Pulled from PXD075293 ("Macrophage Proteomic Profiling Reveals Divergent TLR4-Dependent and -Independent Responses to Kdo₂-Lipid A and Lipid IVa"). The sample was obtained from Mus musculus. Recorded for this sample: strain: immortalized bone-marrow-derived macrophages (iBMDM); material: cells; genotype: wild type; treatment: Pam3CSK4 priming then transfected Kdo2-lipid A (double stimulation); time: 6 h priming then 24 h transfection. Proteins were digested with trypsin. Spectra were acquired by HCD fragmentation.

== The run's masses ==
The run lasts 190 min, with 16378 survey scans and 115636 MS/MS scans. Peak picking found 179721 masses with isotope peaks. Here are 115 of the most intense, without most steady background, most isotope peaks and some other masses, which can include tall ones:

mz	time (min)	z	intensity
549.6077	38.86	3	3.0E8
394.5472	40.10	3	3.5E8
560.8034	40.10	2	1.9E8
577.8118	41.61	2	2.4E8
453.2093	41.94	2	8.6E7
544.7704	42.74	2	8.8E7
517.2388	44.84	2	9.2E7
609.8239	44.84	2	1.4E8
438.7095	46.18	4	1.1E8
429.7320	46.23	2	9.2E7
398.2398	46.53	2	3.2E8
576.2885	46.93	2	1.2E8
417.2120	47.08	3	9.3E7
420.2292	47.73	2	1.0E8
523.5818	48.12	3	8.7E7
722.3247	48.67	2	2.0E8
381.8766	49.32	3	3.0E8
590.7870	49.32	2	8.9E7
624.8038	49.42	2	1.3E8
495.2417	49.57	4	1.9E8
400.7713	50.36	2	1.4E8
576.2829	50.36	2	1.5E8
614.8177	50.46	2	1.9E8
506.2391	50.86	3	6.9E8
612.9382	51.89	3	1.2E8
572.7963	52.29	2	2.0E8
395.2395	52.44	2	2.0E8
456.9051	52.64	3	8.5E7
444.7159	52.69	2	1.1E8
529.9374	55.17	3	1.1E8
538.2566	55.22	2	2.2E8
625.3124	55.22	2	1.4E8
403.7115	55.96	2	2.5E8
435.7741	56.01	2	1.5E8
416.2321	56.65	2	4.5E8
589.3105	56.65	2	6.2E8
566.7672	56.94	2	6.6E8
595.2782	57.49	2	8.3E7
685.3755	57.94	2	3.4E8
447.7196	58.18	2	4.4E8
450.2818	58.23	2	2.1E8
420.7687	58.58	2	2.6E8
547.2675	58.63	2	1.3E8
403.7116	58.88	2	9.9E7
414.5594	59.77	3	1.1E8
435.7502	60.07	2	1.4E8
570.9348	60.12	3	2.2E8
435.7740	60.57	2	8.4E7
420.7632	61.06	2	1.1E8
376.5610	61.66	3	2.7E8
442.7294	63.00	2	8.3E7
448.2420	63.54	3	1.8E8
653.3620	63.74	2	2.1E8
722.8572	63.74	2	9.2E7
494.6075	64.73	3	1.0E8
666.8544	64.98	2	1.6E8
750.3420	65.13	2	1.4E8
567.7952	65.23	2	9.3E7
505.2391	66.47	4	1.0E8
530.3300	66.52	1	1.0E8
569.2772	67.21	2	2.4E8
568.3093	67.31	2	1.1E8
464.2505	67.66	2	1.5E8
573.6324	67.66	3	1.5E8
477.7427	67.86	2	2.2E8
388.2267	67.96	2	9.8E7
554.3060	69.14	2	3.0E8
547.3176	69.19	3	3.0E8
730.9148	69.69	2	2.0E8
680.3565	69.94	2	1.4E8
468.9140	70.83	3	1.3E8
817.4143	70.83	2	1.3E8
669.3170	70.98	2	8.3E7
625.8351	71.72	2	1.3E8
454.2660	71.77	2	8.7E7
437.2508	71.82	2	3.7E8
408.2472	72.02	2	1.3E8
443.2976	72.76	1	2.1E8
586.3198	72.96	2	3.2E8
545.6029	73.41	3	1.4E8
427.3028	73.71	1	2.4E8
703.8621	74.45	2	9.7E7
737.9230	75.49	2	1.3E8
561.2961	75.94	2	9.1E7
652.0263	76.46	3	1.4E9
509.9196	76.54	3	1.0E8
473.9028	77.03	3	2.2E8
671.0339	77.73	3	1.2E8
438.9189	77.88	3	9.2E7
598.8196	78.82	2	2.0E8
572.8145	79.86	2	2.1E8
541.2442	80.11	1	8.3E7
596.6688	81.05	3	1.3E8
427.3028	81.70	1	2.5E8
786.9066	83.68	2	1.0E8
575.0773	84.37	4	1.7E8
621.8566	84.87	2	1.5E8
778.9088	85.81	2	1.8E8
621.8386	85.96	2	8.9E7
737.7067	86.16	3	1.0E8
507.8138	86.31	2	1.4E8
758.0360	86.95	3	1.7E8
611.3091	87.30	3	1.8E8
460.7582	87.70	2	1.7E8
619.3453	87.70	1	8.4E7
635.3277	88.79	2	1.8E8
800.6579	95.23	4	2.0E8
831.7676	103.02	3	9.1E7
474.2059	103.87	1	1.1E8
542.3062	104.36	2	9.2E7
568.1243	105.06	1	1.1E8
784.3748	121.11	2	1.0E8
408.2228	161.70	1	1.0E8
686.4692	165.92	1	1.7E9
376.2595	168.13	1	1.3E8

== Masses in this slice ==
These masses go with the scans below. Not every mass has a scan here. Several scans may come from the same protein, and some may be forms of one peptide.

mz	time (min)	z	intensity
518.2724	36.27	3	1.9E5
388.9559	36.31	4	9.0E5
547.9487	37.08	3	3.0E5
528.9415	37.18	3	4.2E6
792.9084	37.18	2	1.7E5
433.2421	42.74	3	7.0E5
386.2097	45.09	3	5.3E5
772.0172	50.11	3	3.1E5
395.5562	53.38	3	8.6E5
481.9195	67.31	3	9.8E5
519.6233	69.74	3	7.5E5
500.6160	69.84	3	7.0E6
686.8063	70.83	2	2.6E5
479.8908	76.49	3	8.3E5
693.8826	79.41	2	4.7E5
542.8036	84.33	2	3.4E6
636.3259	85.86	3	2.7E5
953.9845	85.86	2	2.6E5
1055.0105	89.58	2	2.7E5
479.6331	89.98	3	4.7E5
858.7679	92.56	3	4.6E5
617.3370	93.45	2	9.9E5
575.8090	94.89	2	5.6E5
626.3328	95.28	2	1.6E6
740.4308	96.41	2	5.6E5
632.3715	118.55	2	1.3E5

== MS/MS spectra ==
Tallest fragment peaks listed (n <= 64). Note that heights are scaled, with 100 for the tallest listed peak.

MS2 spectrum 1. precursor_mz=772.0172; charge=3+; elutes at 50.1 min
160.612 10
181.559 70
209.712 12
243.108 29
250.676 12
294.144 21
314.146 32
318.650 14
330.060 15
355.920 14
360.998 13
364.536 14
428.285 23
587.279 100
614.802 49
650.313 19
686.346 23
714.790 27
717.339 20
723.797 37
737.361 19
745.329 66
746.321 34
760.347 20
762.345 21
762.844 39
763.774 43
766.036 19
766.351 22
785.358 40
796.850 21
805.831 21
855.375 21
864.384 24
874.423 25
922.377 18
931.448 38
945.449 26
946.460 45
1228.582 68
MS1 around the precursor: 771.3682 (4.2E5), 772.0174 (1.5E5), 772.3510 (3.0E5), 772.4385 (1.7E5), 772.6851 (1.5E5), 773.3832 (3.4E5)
Interpreted peaks: {"y5": 587.28, "y5^2": 294.14, "y6": 686.35, "y8": 874.42, "y9": 931.45, "y16^2": 785.36, "b6": 745.33, "b17^2": 864.38, "b17-18^2": 855.38, "a6": 717.34, "parent-17^3": 766.35}
Sequences that fit:
1. LREDC[Carbamidomethyl]APPGNDGTGSTVPGEER (60%)
Source protein: Active breakpoint cluster region-related protein (Abr, A0A571BG95), if the peptide is right

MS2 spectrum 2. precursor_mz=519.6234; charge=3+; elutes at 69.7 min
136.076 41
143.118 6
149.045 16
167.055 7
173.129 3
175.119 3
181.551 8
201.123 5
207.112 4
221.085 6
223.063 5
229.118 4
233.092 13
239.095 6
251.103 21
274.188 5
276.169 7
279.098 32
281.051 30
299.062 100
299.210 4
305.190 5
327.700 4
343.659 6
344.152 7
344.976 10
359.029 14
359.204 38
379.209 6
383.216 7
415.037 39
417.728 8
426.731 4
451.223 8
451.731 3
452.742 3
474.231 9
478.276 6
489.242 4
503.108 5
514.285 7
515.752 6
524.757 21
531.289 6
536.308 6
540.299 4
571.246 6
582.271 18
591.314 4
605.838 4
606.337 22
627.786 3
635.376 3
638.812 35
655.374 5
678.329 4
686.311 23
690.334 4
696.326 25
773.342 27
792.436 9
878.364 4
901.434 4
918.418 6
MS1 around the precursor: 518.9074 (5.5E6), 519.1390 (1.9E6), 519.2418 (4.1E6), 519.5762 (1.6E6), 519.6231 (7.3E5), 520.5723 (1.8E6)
Interpreted peaks: {"y1": 175.12, "y3": 379.21, "y4": 478.28, "y5": 606.34, "y7": 792.44, "b7^2": 383.22, "b8^2": 426.73, "b10^2": 540.30, "b8-18^2": 417.73, "b10-18^2": 531.29}
Sequences that fit:
1. [Carbamidomethyl]-PSKGPLQSVQVFGR (25%)
2. PSK[Carbamidomethyl]GPLQSVQVFGR (15%)
Source protein: Small ribosomal subunit protein uS9 (Rps16, P14131), if the peptide is right

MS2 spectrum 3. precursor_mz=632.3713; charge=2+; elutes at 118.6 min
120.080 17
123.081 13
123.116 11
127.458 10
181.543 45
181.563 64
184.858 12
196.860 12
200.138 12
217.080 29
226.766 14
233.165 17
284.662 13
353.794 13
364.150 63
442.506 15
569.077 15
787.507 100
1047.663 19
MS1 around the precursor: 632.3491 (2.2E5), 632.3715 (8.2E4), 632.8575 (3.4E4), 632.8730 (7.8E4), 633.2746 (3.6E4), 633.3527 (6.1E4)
Interpreted peaks: {"y7": 787.51, "y9": 1047.66, "b2": 217.08, "b3": 364.15, "F immonium": 120.08}
Sequences that fit:
1. SEFIPAVFLLK (70%)
Source protein: WASH complex subunit 5 (Washc5, Q8C2E7), if the peptide is right

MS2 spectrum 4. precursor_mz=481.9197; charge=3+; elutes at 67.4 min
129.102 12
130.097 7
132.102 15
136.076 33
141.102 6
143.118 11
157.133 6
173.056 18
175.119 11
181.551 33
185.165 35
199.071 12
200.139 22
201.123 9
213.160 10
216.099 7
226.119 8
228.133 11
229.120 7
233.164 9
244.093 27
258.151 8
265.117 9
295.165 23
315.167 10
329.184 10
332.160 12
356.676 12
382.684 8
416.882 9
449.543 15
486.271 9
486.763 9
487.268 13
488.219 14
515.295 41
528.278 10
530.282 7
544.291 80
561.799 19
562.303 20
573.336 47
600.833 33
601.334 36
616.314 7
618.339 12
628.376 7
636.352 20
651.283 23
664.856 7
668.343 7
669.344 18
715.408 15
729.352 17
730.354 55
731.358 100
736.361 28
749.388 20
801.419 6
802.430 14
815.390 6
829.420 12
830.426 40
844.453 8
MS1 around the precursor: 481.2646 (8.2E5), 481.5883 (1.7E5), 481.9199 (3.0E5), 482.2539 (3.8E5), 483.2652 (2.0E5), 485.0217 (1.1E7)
Interpreted peaks: {"y4": 515.30, "y4^2": 258.15, "y5": 628.38, "y6": 715.41, "y7": 844.45, "y10^2": 544.29, "y11^2": 600.83, "y12^2": 636.35, "y13^2": 664.86, "b2": 173.06, "b3": 244.09, "y1-18": 129.10, "a3": 216.10, "int. ALGS": 329.18, "y11^2 iso1": 601.33}
Sequences that fit:
1. N[Deamidated]GALGSVESLPDRK (98%)
Source protein: Selenocysteine lyase (Scly, Q9JLI6)

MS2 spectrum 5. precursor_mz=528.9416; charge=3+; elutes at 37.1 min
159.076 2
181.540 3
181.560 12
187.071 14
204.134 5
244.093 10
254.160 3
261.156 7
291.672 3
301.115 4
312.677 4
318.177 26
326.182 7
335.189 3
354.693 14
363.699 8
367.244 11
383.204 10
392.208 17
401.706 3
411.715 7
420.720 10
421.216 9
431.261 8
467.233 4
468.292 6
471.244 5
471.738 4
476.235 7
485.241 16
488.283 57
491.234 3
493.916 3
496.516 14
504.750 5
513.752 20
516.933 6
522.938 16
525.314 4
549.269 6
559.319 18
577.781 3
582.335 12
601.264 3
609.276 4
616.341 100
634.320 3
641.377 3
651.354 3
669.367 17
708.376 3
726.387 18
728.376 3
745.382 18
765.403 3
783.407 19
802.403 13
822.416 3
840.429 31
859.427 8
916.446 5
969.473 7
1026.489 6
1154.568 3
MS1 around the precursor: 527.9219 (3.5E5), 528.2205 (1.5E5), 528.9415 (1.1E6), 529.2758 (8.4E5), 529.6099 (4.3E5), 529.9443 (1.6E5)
Interpreted peaks: {"y2": 204.13, "y3": 261.16, "y4": 318.18, "y5": 431.26, "y6": 488.28, "y7": 559.32, "y8": 616.34, "y9": 745.38, "y10": 802.40, "y10^2": 401.71, "y11": 859.43, "y12": 916.45, "b2": 254.16, "b3": 367.24, "b4": 468.29, "b5": 525.31, "b6": 582.34, "b6^2": 291.67, "b7": 669.37, "b7^2": 335.19, "b8": 726.39, "b8^2": 363.70, "b9": 783.41, "b9^2": 392.21, "b10": 840.43, "b10^2": 420.72, "b11": 969.47, "b11^2": 485.24, "b12": 1026.49, "b12^2": 513.75, "b13^2": 549.27, "b14^2": 577.78, "b15^2": 634.32, "b7-18": 651.35, "b7-18^2": 326.18, "b8-18": 708.38, "b8-18^2": 354.69, "b9-18": 765.40, "b9-18^2": 383.20, "b10-18": 822.42, "b10-18^2": 411.72, "b11-18^2": 476.24, "b12-18^2": 504.75, "a7": 641.38, "parent-18^3": 522.94, "int. TG": 159.08, "int. GE": 187.07, "int. GGE": 244.09, "int. GGGE": 301.12}
Sequences that fit:
1. RPITGGSGGGEGAGLGGGK (99%)
Source protein: Four and a half LIM domains protein 3 (Fhl3, Q9R059)

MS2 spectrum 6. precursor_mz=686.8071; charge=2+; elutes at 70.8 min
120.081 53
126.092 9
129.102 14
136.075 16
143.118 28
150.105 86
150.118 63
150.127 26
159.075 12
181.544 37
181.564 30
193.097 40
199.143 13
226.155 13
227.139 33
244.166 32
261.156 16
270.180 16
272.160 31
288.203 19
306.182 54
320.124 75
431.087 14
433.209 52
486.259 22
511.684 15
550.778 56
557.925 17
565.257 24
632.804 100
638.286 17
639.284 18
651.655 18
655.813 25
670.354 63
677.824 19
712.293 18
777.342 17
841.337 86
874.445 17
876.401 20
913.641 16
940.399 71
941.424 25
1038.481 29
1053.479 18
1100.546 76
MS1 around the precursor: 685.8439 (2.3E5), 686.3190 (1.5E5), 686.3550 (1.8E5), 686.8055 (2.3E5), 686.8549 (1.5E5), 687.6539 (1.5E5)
Interpreted peaks: {"y5": 565.26, "y6": 712.29, "y7": 841.34, "y8": 940.40, "y9": 1053.48, "b3": 320.12, "b4": 433.21, "y7-64": 777.34, "y8-64": 876.40, "F immonium": 120.08}
Sequences that fit:
1. DGFLVEM[Oxidation]SESSR (90%)
Source protein: Active breakpoint cluster region-related protein (Abr, A0A571BG95)

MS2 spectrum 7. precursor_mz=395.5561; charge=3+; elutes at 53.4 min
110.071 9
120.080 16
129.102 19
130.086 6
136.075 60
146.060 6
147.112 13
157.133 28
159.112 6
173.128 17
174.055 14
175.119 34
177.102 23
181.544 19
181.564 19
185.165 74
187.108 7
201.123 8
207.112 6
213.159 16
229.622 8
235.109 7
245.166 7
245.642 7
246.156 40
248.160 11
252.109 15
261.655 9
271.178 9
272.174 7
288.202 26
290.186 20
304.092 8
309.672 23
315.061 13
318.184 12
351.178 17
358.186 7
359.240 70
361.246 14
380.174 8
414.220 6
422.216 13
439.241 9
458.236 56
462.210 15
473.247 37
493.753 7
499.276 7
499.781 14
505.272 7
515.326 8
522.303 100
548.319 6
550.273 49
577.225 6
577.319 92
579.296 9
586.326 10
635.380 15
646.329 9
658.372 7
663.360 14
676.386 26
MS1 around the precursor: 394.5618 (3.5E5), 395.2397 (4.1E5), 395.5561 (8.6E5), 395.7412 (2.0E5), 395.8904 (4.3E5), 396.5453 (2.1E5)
Interpreted peaks: {"y1": 175.12, "y2": 288.20, "y3": 359.24, "y4": 522.30, "y4^2": 261.66, "b3": 252.11, "b4": 351.18, "b5": 422.22, "b6": 550.27, "b7": 663.36, "y2-17": 271.18, "y4-17": 505.27, "b7-17": 646.33, "H immonium": 110.07, "Y immonium": 136.08}
Sequences that fit:
1. GGHVAQIYAIR (99%)
Source protein: Small ribosomal subunit protein uS9 (Rps16, P14131)

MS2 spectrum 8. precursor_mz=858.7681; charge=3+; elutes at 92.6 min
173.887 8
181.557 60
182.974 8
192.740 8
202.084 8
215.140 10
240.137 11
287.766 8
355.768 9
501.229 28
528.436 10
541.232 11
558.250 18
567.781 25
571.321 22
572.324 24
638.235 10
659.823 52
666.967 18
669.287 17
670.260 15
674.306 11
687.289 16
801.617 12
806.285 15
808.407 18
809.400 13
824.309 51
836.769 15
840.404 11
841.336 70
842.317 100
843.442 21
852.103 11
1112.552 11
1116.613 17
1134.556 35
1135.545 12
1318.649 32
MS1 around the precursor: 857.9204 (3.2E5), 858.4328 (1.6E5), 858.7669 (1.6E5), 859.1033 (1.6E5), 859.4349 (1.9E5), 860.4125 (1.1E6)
Interpreted peaks: nothing assigned
Sequences that fit: unassigned

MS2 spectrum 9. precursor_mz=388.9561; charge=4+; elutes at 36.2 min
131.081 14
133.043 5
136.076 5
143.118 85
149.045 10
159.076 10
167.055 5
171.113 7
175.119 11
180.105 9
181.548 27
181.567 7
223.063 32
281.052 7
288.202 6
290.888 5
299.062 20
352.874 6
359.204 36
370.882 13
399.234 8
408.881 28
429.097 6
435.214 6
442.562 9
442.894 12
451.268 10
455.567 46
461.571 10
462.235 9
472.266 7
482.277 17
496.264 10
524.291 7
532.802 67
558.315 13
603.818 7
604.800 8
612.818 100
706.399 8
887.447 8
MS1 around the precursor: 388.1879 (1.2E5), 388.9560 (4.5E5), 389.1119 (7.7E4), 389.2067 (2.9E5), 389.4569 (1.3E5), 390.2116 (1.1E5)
Interpreted peaks: {"y1": 175.12, "y3": 359.20, "y3^2": 180.11, "y4": 496.26, "y6": 706.40, "y8^2": 482.28, "y9^2": 532.80, "y10^2": 612.82, "y10^3": 408.88, "y11^3": 442.56, "y12^3": 461.57, "b2": 171.11, "y9-17^2": 524.29, "a2": 143.12, "int. GT-28": 131.08, "int. GT": 159.08, "C(cam) immonium": 133.04, "y11^3 iso1": 442.89}
Sequences that fit:
1. GLGTC[Carbamidomethyl]TTRPIHPSR (99%)
Source protein: NIF3-like protein 1 (Nif3l1, Q9EQ80)

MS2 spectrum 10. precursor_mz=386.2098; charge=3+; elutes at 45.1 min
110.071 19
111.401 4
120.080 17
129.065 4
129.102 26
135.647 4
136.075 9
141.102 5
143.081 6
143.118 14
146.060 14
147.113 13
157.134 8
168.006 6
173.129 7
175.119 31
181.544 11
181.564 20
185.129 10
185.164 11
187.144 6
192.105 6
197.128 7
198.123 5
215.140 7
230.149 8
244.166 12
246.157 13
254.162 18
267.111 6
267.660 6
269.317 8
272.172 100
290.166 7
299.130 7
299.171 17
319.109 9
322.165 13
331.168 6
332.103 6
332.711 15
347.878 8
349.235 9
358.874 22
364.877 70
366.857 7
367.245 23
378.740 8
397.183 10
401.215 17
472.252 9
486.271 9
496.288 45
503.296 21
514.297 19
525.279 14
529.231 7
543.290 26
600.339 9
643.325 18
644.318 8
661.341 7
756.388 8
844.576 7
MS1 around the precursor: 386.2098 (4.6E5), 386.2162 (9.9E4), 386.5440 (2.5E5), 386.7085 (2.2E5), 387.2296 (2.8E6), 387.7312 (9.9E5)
Interpreted peaks: {"y1": 175.12, "y2": 272.17, "y3": 401.22, "y4": 514.30, "y5": 661.34, "y5^2": 331.17, "b2": 254.16, "b3": 367.25, "b4": 496.29, "b5": 643.33, "b5^2": 322.17, "y3-18^2": 192.11, "y5-64^2": 299.17, "b3-18": 349.24, "parent-64^3": 364.88}
Sequences that fit:
1. RPLEM[Oxidation]IEPR (99%)
Source protein: Small ribosomal subunit protein uS9 (Rps16, P14131)

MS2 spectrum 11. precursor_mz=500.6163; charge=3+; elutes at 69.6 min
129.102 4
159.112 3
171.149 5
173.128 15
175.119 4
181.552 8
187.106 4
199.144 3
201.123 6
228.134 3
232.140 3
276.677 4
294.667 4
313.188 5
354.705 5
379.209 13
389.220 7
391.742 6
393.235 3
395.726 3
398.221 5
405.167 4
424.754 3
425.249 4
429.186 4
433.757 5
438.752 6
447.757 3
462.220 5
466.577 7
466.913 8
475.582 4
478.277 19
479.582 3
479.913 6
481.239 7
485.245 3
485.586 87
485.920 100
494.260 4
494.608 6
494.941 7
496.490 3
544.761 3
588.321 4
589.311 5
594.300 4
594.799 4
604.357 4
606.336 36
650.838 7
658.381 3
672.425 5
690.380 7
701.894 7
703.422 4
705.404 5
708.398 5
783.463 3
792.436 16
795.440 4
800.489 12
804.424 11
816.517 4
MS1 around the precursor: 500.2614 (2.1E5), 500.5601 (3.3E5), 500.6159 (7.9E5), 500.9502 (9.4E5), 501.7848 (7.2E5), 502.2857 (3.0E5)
Interpreted peaks: {"y1": 175.12, "y2": 232.14, "y3": 379.21, "y4": 478.28, "y5": 606.34, "y6": 705.40, "y7": 792.44, "y12^2": 658.38, "y13^2": 701.89, "b3": 313.19, "b7": 708.40, "b7^2": 354.71, "b8": 795.44, "b8^2": 398.22, "b9^2": 447.76, "y5-17": 589.31, "b8-18^2": 389.22, "b9-18^2": 438.75, "parent-18^3": 494.61, "parent-17^3": 494.94}
Sequences that fit:
1. PSKGPLQSVQVFGR (99%)
Source protein: Small ribosomal subunit protein uS9 (Rps16, P14131)

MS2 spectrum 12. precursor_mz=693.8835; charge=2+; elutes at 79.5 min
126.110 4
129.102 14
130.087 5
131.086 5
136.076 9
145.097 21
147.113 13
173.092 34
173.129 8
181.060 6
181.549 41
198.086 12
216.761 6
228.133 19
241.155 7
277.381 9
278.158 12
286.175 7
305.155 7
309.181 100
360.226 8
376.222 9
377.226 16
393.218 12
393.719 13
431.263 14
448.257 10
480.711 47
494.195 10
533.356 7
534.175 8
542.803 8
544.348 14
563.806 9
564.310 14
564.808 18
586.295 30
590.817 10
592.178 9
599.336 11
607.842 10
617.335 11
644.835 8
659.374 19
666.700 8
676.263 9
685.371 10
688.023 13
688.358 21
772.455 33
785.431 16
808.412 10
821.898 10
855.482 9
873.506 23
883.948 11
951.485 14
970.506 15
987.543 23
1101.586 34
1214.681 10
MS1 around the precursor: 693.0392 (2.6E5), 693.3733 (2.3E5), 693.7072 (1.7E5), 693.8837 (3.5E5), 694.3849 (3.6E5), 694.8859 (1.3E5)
Interpreted peaks: {"y1": 147.11, "y3": 360.23, "y4": 431.26, "y5": 544.35, "y6": 659.37, "y7": 772.46, "y8": 873.51, "y9": 987.54, "y10": 1101.59, "y11": 1214.68, "y11^2": 607.84, "b2": 173.09, "b3": 286.18, "y1-18": 129.10, "y1-17": 130.09, "y8-18": 855.48, "y9-17": 970.51, "y11-17^2": 599.34, "a2": 145.10, "parent-17^2": 685.37}
Sequences that fit:
1. TALNNTLDLANVK (99%)
Source protein: WASH complex subunit 5 (Washc5, Q8C2E7)

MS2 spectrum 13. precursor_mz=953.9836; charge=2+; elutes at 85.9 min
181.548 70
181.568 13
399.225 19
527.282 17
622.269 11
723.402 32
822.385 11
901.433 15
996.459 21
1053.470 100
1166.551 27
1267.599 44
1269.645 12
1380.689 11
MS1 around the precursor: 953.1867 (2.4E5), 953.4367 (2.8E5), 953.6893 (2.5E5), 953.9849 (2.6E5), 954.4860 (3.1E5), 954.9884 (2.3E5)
Interpreted peaks: {"y6": 622.27, "y8": 822.39, "y10": 996.46, "y11": 1053.47, "y12": 1166.55, "y13": 1267.60, "y14": 1380.69, "b5": 527.28, "b7-18": 723.40}
Sequences that fit:
1. VLQDALTIGSSSLSEDSGK (90%)
Source protein: TNFAIP3 interacting protein 3 (Tnip3, A0A1D5RMN0)

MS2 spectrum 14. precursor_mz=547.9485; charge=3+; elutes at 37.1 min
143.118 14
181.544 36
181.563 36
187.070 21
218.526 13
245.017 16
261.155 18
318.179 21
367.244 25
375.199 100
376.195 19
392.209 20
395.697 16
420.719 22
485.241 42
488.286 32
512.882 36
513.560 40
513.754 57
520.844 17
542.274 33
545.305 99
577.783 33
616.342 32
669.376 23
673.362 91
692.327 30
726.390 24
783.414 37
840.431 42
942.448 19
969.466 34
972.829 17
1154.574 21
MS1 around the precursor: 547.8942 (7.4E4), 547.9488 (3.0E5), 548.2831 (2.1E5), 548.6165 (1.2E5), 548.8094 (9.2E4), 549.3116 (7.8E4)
Interpreted peaks: nothing assigned
Sequences that fit: no reliable match

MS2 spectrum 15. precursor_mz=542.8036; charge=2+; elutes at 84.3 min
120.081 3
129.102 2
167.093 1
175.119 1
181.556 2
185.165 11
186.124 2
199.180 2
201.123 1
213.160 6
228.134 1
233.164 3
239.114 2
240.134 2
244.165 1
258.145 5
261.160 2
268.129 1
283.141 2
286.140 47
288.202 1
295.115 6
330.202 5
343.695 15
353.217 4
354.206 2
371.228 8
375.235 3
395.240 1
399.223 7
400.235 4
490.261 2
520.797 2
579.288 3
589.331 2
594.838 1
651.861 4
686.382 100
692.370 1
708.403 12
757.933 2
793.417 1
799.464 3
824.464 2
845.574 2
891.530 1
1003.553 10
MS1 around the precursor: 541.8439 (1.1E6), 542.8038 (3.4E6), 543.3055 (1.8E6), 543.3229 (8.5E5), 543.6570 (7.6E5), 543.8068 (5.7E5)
Interpreted peaks: {"y1": 175.12, "y2": 288.20, "y3": 375.24, "y4": 490.26, "y5": 589.33, "y6": 686.38, "y6^2": 343.70, "y7": 799.46, "y7^2": 400.24, "b3": 286.14, "b4": 399.22, "b3-18": 268.13, "a3": 258.15, "a4": 371.23, "int. SL": 201.12}
Sequences that fit:
1. GDLIPVDSLR (99%)
Source protein: Gasdermin-D (Gsdmd, Q9D8T2)

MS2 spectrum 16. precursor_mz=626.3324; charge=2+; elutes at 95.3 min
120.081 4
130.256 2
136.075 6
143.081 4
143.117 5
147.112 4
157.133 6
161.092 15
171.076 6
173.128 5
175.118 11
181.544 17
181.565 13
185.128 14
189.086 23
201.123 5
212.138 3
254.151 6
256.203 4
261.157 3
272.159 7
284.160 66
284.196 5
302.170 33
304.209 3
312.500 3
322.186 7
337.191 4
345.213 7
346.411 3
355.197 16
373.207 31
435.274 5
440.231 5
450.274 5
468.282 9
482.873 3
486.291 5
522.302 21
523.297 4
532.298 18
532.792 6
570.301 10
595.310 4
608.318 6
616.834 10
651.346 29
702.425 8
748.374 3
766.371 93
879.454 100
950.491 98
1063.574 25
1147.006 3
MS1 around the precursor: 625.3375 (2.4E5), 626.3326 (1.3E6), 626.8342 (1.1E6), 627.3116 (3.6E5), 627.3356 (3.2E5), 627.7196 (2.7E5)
Interpreted peaks: {"y1": 175.12, "y2": 322.19, "y3": 435.27, "y4": 522.30, "y5": 651.35, "y6": 766.37, "y7": 879.45, "y7^2": 440.23, "y8": 950.49, "y9": 1063.57, "b2": 189.09, "b3": 302.17, "b4": 373.21, "b5": 486.29, "b2-18": 171.08, "b3-18": 284.16, "b4-18": 355.20, "b5-18": 468.28, "a2": 161.09, "a4": 345.21, "int. LA-28": 157.13, "int. SL-28": 173.13, "int. LA": 185.13, "int. SL": 201.12, "int. SLA-18": 254.15, "int. LF": 261.16, "int. SLA": 272.16, "F immonium": 120.08}
Sequences that fit:
1. TSLALDESLFR (99%)
Source protein: Polyadenylate-binding protein 2 (Pabpn1, Q8CCS6)

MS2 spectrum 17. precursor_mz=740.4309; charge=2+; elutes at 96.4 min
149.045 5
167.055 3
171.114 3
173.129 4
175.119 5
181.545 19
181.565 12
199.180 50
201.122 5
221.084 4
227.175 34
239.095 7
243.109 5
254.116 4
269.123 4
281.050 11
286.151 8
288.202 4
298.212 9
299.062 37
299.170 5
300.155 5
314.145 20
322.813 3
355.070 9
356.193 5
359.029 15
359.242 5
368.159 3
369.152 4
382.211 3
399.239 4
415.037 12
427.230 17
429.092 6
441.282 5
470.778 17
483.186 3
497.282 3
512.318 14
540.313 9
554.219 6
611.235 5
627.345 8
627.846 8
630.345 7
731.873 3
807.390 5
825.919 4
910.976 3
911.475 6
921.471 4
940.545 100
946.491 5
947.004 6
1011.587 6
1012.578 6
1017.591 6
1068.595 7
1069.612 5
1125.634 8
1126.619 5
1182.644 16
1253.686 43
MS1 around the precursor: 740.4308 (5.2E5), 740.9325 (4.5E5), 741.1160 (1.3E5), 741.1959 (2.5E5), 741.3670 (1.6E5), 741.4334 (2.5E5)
Interpreted peaks: {"y1": 175.12, "y2": 288.20, "y3": 359.24, "y8": 940.55, "y8^2": 470.78, "y9": 1011.59, "y10": 1068.60, "y11": 1125.63, "y12": 1182.64, "y13": 1253.69, "y13^2": 627.35, "b2": 227.18, "b3": 298.21, "b7": 540.31, "a2": 199.18, "a7": 512.32, "int. AGGG": 243.11, "int. IAGG": 299.17, "y13^2 iso1": 627.85}
Sequences that fit:
1. LIAGGGAPEIELALR (99%)
Source protein: T-complex protein 1 subunit delta (Cct4, P80315)

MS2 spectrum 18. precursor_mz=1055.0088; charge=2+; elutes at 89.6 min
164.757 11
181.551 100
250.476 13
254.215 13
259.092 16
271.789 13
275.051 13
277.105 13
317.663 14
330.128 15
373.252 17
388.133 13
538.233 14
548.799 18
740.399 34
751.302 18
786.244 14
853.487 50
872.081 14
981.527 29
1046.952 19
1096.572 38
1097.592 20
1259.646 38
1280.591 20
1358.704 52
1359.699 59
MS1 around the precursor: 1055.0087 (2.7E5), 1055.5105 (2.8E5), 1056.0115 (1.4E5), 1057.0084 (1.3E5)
Interpreted peaks: {"y2": 277.11, "y7": 751.30, "b7": 740.40, "b8": 853.49, "b10": 1096.57, "b10^2": 548.80, "b11": 1259.65, "b12": 1358.70, "y2-18": 259.09, "y3-18": 330.13, "b12 iso1": 1359.70}
Sequences that fit:
1. RAEAQALLQDYVSTQSAEE (90%)
Source protein: Alanyl-tRNA editing protein Aarsd1 (Aarsd1, Q3THG9)

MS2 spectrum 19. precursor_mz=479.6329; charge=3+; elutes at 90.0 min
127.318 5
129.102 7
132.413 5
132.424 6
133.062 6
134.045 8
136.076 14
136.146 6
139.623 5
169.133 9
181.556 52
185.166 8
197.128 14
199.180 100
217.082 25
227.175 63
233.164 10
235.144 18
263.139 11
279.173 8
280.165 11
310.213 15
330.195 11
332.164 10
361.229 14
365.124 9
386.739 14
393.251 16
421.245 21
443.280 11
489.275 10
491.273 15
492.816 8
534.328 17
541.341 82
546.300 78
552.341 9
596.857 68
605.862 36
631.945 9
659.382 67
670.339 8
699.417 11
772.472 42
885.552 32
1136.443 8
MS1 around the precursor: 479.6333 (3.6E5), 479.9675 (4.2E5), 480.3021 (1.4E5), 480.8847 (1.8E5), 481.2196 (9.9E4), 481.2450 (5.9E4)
Interpreted peaks: {"y3": 489.28, "y4": 546.30, "y5": 659.38, "y5^2": 330.20, "y6": 772.47, "y6^2": 386.74, "y7": 885.55, "y7^2": 443.28, "y8^2": 492.82, "y9^2": 541.34, "y9^3": 361.23, "y10^2": 605.86, "b2": 227.18, "b5": 552.34, "y10-18^2": 596.86, "b5-18": 534.33, "a2": 199.18, "int. PV-28": 169.13, "int. PV": 197.13, "int. PVL": 310.21}
Sequences that fit:
1. LLEPVLLLGK[Carbamidomethyl]ER (50%)
2. LLEPVLLLGKE[Carbamidomethyl]R (25%)
Source protein: Small ribosomal subunit protein uS9 (Rps16, P14131), if the peptide is right

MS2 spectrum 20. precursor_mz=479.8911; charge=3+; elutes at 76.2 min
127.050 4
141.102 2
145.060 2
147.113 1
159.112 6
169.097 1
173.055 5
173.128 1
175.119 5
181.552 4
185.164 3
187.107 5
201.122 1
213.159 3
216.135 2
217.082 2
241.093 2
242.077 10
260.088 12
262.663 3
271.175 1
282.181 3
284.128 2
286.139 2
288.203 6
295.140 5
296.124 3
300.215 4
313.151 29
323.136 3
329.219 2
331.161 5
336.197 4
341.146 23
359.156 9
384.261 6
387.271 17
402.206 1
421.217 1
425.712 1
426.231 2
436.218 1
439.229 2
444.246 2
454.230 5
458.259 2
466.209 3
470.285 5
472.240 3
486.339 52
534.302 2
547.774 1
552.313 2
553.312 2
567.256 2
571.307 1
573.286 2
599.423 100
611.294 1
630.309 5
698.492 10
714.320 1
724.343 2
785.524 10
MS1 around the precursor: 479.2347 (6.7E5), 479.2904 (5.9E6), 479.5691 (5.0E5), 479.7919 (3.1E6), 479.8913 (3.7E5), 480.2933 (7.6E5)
Interpreted peaks: {"y1": 175.12, "y4": 466.21, "y5": 567.26, "y5^2": 284.13, "y6": 714.32, "y10^2": 611.29, "b2": 217.08, "b6": 724.34, "y4-64": 402.21}
Sequences that fit:
1. TDWHLAFTGM[Oxidation]SR (90%)
Source protein: Protein PRRC1 (Prrc1, Q3UPH1)

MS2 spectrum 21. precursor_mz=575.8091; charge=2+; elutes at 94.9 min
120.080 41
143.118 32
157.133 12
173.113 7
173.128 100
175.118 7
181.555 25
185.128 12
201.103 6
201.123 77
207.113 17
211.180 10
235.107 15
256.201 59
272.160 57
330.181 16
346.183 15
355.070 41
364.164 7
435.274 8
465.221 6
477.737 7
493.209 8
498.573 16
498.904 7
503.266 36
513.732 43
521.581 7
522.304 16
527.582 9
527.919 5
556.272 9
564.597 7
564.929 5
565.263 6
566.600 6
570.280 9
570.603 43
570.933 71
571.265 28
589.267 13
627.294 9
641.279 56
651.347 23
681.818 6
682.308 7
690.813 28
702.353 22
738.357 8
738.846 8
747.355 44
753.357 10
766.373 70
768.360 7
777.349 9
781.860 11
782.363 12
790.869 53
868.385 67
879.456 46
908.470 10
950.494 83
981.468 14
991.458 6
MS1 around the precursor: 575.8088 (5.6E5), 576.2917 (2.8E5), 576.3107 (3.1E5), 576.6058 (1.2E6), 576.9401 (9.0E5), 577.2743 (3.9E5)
Compared with scan 16, this peptide measures about 101.05 Da lighter. Shared peaks include that scan's y1, y3, y4, y5, y6, y7 and y8. Moved by the same mass: scan 16's b3 to 201.12 (b2 here), b4 to 272.16 (b3 here).
Interpreted peaks: {"y1": 175.12, "y3": 435.27, "y4": 522.30, "y5": 651.35, "y6": 766.37, "y7": 879.46, "y8": 950.49, "b2": 201.12, "b3": 272.16, "a2": 173.13, "F immonium": 120.08}
Sequences that fit:
1. SLALDESLFR (99%)
Source protein: Polyadenylate-binding protein 2 (Pabpn1, Q8CCS6)

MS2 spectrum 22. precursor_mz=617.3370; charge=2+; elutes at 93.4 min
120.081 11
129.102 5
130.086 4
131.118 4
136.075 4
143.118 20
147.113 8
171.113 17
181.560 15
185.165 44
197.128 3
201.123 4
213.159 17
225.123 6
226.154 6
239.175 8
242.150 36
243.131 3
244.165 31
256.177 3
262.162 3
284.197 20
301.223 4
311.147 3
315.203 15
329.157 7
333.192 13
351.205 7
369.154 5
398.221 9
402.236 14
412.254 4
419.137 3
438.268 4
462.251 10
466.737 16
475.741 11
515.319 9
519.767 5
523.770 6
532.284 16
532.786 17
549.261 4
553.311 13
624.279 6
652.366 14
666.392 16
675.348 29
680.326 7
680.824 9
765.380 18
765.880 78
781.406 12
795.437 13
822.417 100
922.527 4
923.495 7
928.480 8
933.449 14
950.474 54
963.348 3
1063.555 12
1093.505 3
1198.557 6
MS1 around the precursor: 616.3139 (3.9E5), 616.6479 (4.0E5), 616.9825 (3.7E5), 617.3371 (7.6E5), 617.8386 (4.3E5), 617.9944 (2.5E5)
Interpreted peaks: {"y1": 147.11, "y2": 244.17, "y3": 315.20, "y4": 402.24, "y5": 515.32, "y6": 675.35, "y7": 822.42, "y8": 950.47, "y8^2": 475.74, "y9": 1063.56, "y9^2": 532.28, "b2": 171.11, "b3": 284.20, "b4": 412.25, "y1-18": 129.10, "y1-17": 130.09, "y2-18": 226.15, "y8-17": 933.45, "y8-18^2": 466.74, "y9-17^2": 523.77, "a2": 143.12, "int. LS": 201.12, "int. IQ": 242.15, "F immonium": 120.08, "y9^2 iso1": 532.79}
Sequences that fit:
1. GLIQFC[Carbamidomethyl]LSAPK (99%)
Source protein: T-complex protein 1 subunit delta (Cct4, P80315)

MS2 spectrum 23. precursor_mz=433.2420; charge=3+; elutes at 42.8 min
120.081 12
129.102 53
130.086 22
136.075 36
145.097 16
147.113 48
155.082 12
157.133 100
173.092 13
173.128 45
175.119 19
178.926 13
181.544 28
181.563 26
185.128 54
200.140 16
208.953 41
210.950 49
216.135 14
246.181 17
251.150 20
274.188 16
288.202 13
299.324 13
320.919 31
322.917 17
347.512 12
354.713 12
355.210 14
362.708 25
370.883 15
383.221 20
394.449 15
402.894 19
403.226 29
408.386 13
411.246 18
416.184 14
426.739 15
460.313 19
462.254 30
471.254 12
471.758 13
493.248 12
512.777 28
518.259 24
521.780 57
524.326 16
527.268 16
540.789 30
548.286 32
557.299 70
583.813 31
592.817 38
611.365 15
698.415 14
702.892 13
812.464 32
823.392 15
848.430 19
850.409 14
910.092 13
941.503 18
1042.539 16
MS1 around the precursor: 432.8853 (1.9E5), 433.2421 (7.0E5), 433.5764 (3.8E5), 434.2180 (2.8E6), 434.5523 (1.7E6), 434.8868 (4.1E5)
Interpreted peaks: {"y1": 147.11, "y2": 246.18, "y4": 460.31, "y6": 698.42, "y7": 812.46, "y8": 941.50, "y8^2": 471.25, "y9": 1042.54, "y9^2": 521.78, "y10^2": 557.30, "y11^2": 592.82, "b2": 185.13, "y1-18": 129.10, "y1-17": 130.09, "y8-18^2": 462.25, "y9-18^2": 512.78, "y10-18^2": 548.29, "y11-18^2": 583.81, "b10-17^2": 518.26, "a2": 157.13, "int. AT-28": 145.10, "int. AT-18": 155.08, "int. AT": 173.09, "y8^2 iso1": 471.76}
Sequences that fit:
1. LAATENTHTLVK (99%)
Source protein: TNFAIP3 interacting protein 3 (Tnip3, A0A1D5RMN0)

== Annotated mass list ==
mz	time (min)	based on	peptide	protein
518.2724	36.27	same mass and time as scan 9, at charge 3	GLGTC[Carbamidomethyl]TTRPIHPSR	Nif3l1
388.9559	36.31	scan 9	GLGTC[Carbamidomethyl]TTRPIHPSR	Nif3l1
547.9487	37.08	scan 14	unlabelled	-
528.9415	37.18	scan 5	RPITGGSGGGEGAGLGGGK	Fhl3
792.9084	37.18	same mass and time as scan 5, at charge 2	RPITGGSGGGEGAGLGGGK	Fhl3
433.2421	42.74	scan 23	LAATENTHTLVK	Tnip3
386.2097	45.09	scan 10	RPLEM[Oxidation]IEPR	Rps16
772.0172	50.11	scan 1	LREDC[Carbamidomethyl]APPGNDGTGSTVPGEER (uncertain)	Abr, if the peptide is right
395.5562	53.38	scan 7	GGHVAQIYAIR	Rps16
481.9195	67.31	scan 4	N[Deamidated]GALGSVESLPDRK	Scly
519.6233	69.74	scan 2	[Carbamidomethyl]-PSKGPLQSVQVFGR (only a guess)	Rps16, if the peptide is right
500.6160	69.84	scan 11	PSKGPLQSVQVFGR	Rps16
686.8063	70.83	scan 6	DGFLVEM[Oxidation]SESSR	Abr
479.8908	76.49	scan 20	TDWHLAFTGM[Oxidation]SR	Prrc1
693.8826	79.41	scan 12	TALNNTLDLANVK	Washc5
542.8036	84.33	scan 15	GDLIPVDSLR	Gsdmd
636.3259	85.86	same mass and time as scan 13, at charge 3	VLQDALTIGSSSLSEDSGK	Tnip3
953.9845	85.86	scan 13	VLQDALTIGSSSLSEDSGK	Tnip3
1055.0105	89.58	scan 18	RAEAQALLQDYVSTQSAEE	Aarsd1
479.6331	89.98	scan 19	LLEPVLLLGK[Carbamidomethyl]ER (uncertain)	Rps16, if the peptide is right
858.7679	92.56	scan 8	unlabelled	-
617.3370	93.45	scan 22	GLIQFC[Carbamidomethyl]LSAPK	Cct4
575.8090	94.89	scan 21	SLALDESLFR	Pabpn1
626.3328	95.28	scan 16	TSLALDESLFR	Pabpn1
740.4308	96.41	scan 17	LIAGGGAPEIELALR	Cct4
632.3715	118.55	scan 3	SEFIPAVFLLK (uncertain)	Washc5, if the peptide is right

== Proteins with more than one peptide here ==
- Scans 7, 10 and 11: 3 peptides of Small ribosomal subunit protein uS9 (Rps16, P14131). These scans cover residues 2-15, 37-45 and 75-85 of its 146 residues. Scans 2 and 19 may belong here too.
- Scans 13 and 23: 2 peptides of TNFAIP3 interacting protein 3 (Tnip3, A0A1D5RMN0). These scans cover residues 142-153 and 211-229 of its 279 residues.
- Scans 16 and 21: 2 peptides of Polyadenylate-binding protein 2 (Pabpn1, Q8CCS6). These scans cover residues 224-234 of its 302 residues.
- Scans 17 and 22: 2 peptides of T-complex protein 1 subunit delta (Cct4, P80315). These scans cover residues 247-257 and 421-435 of its 539 residues.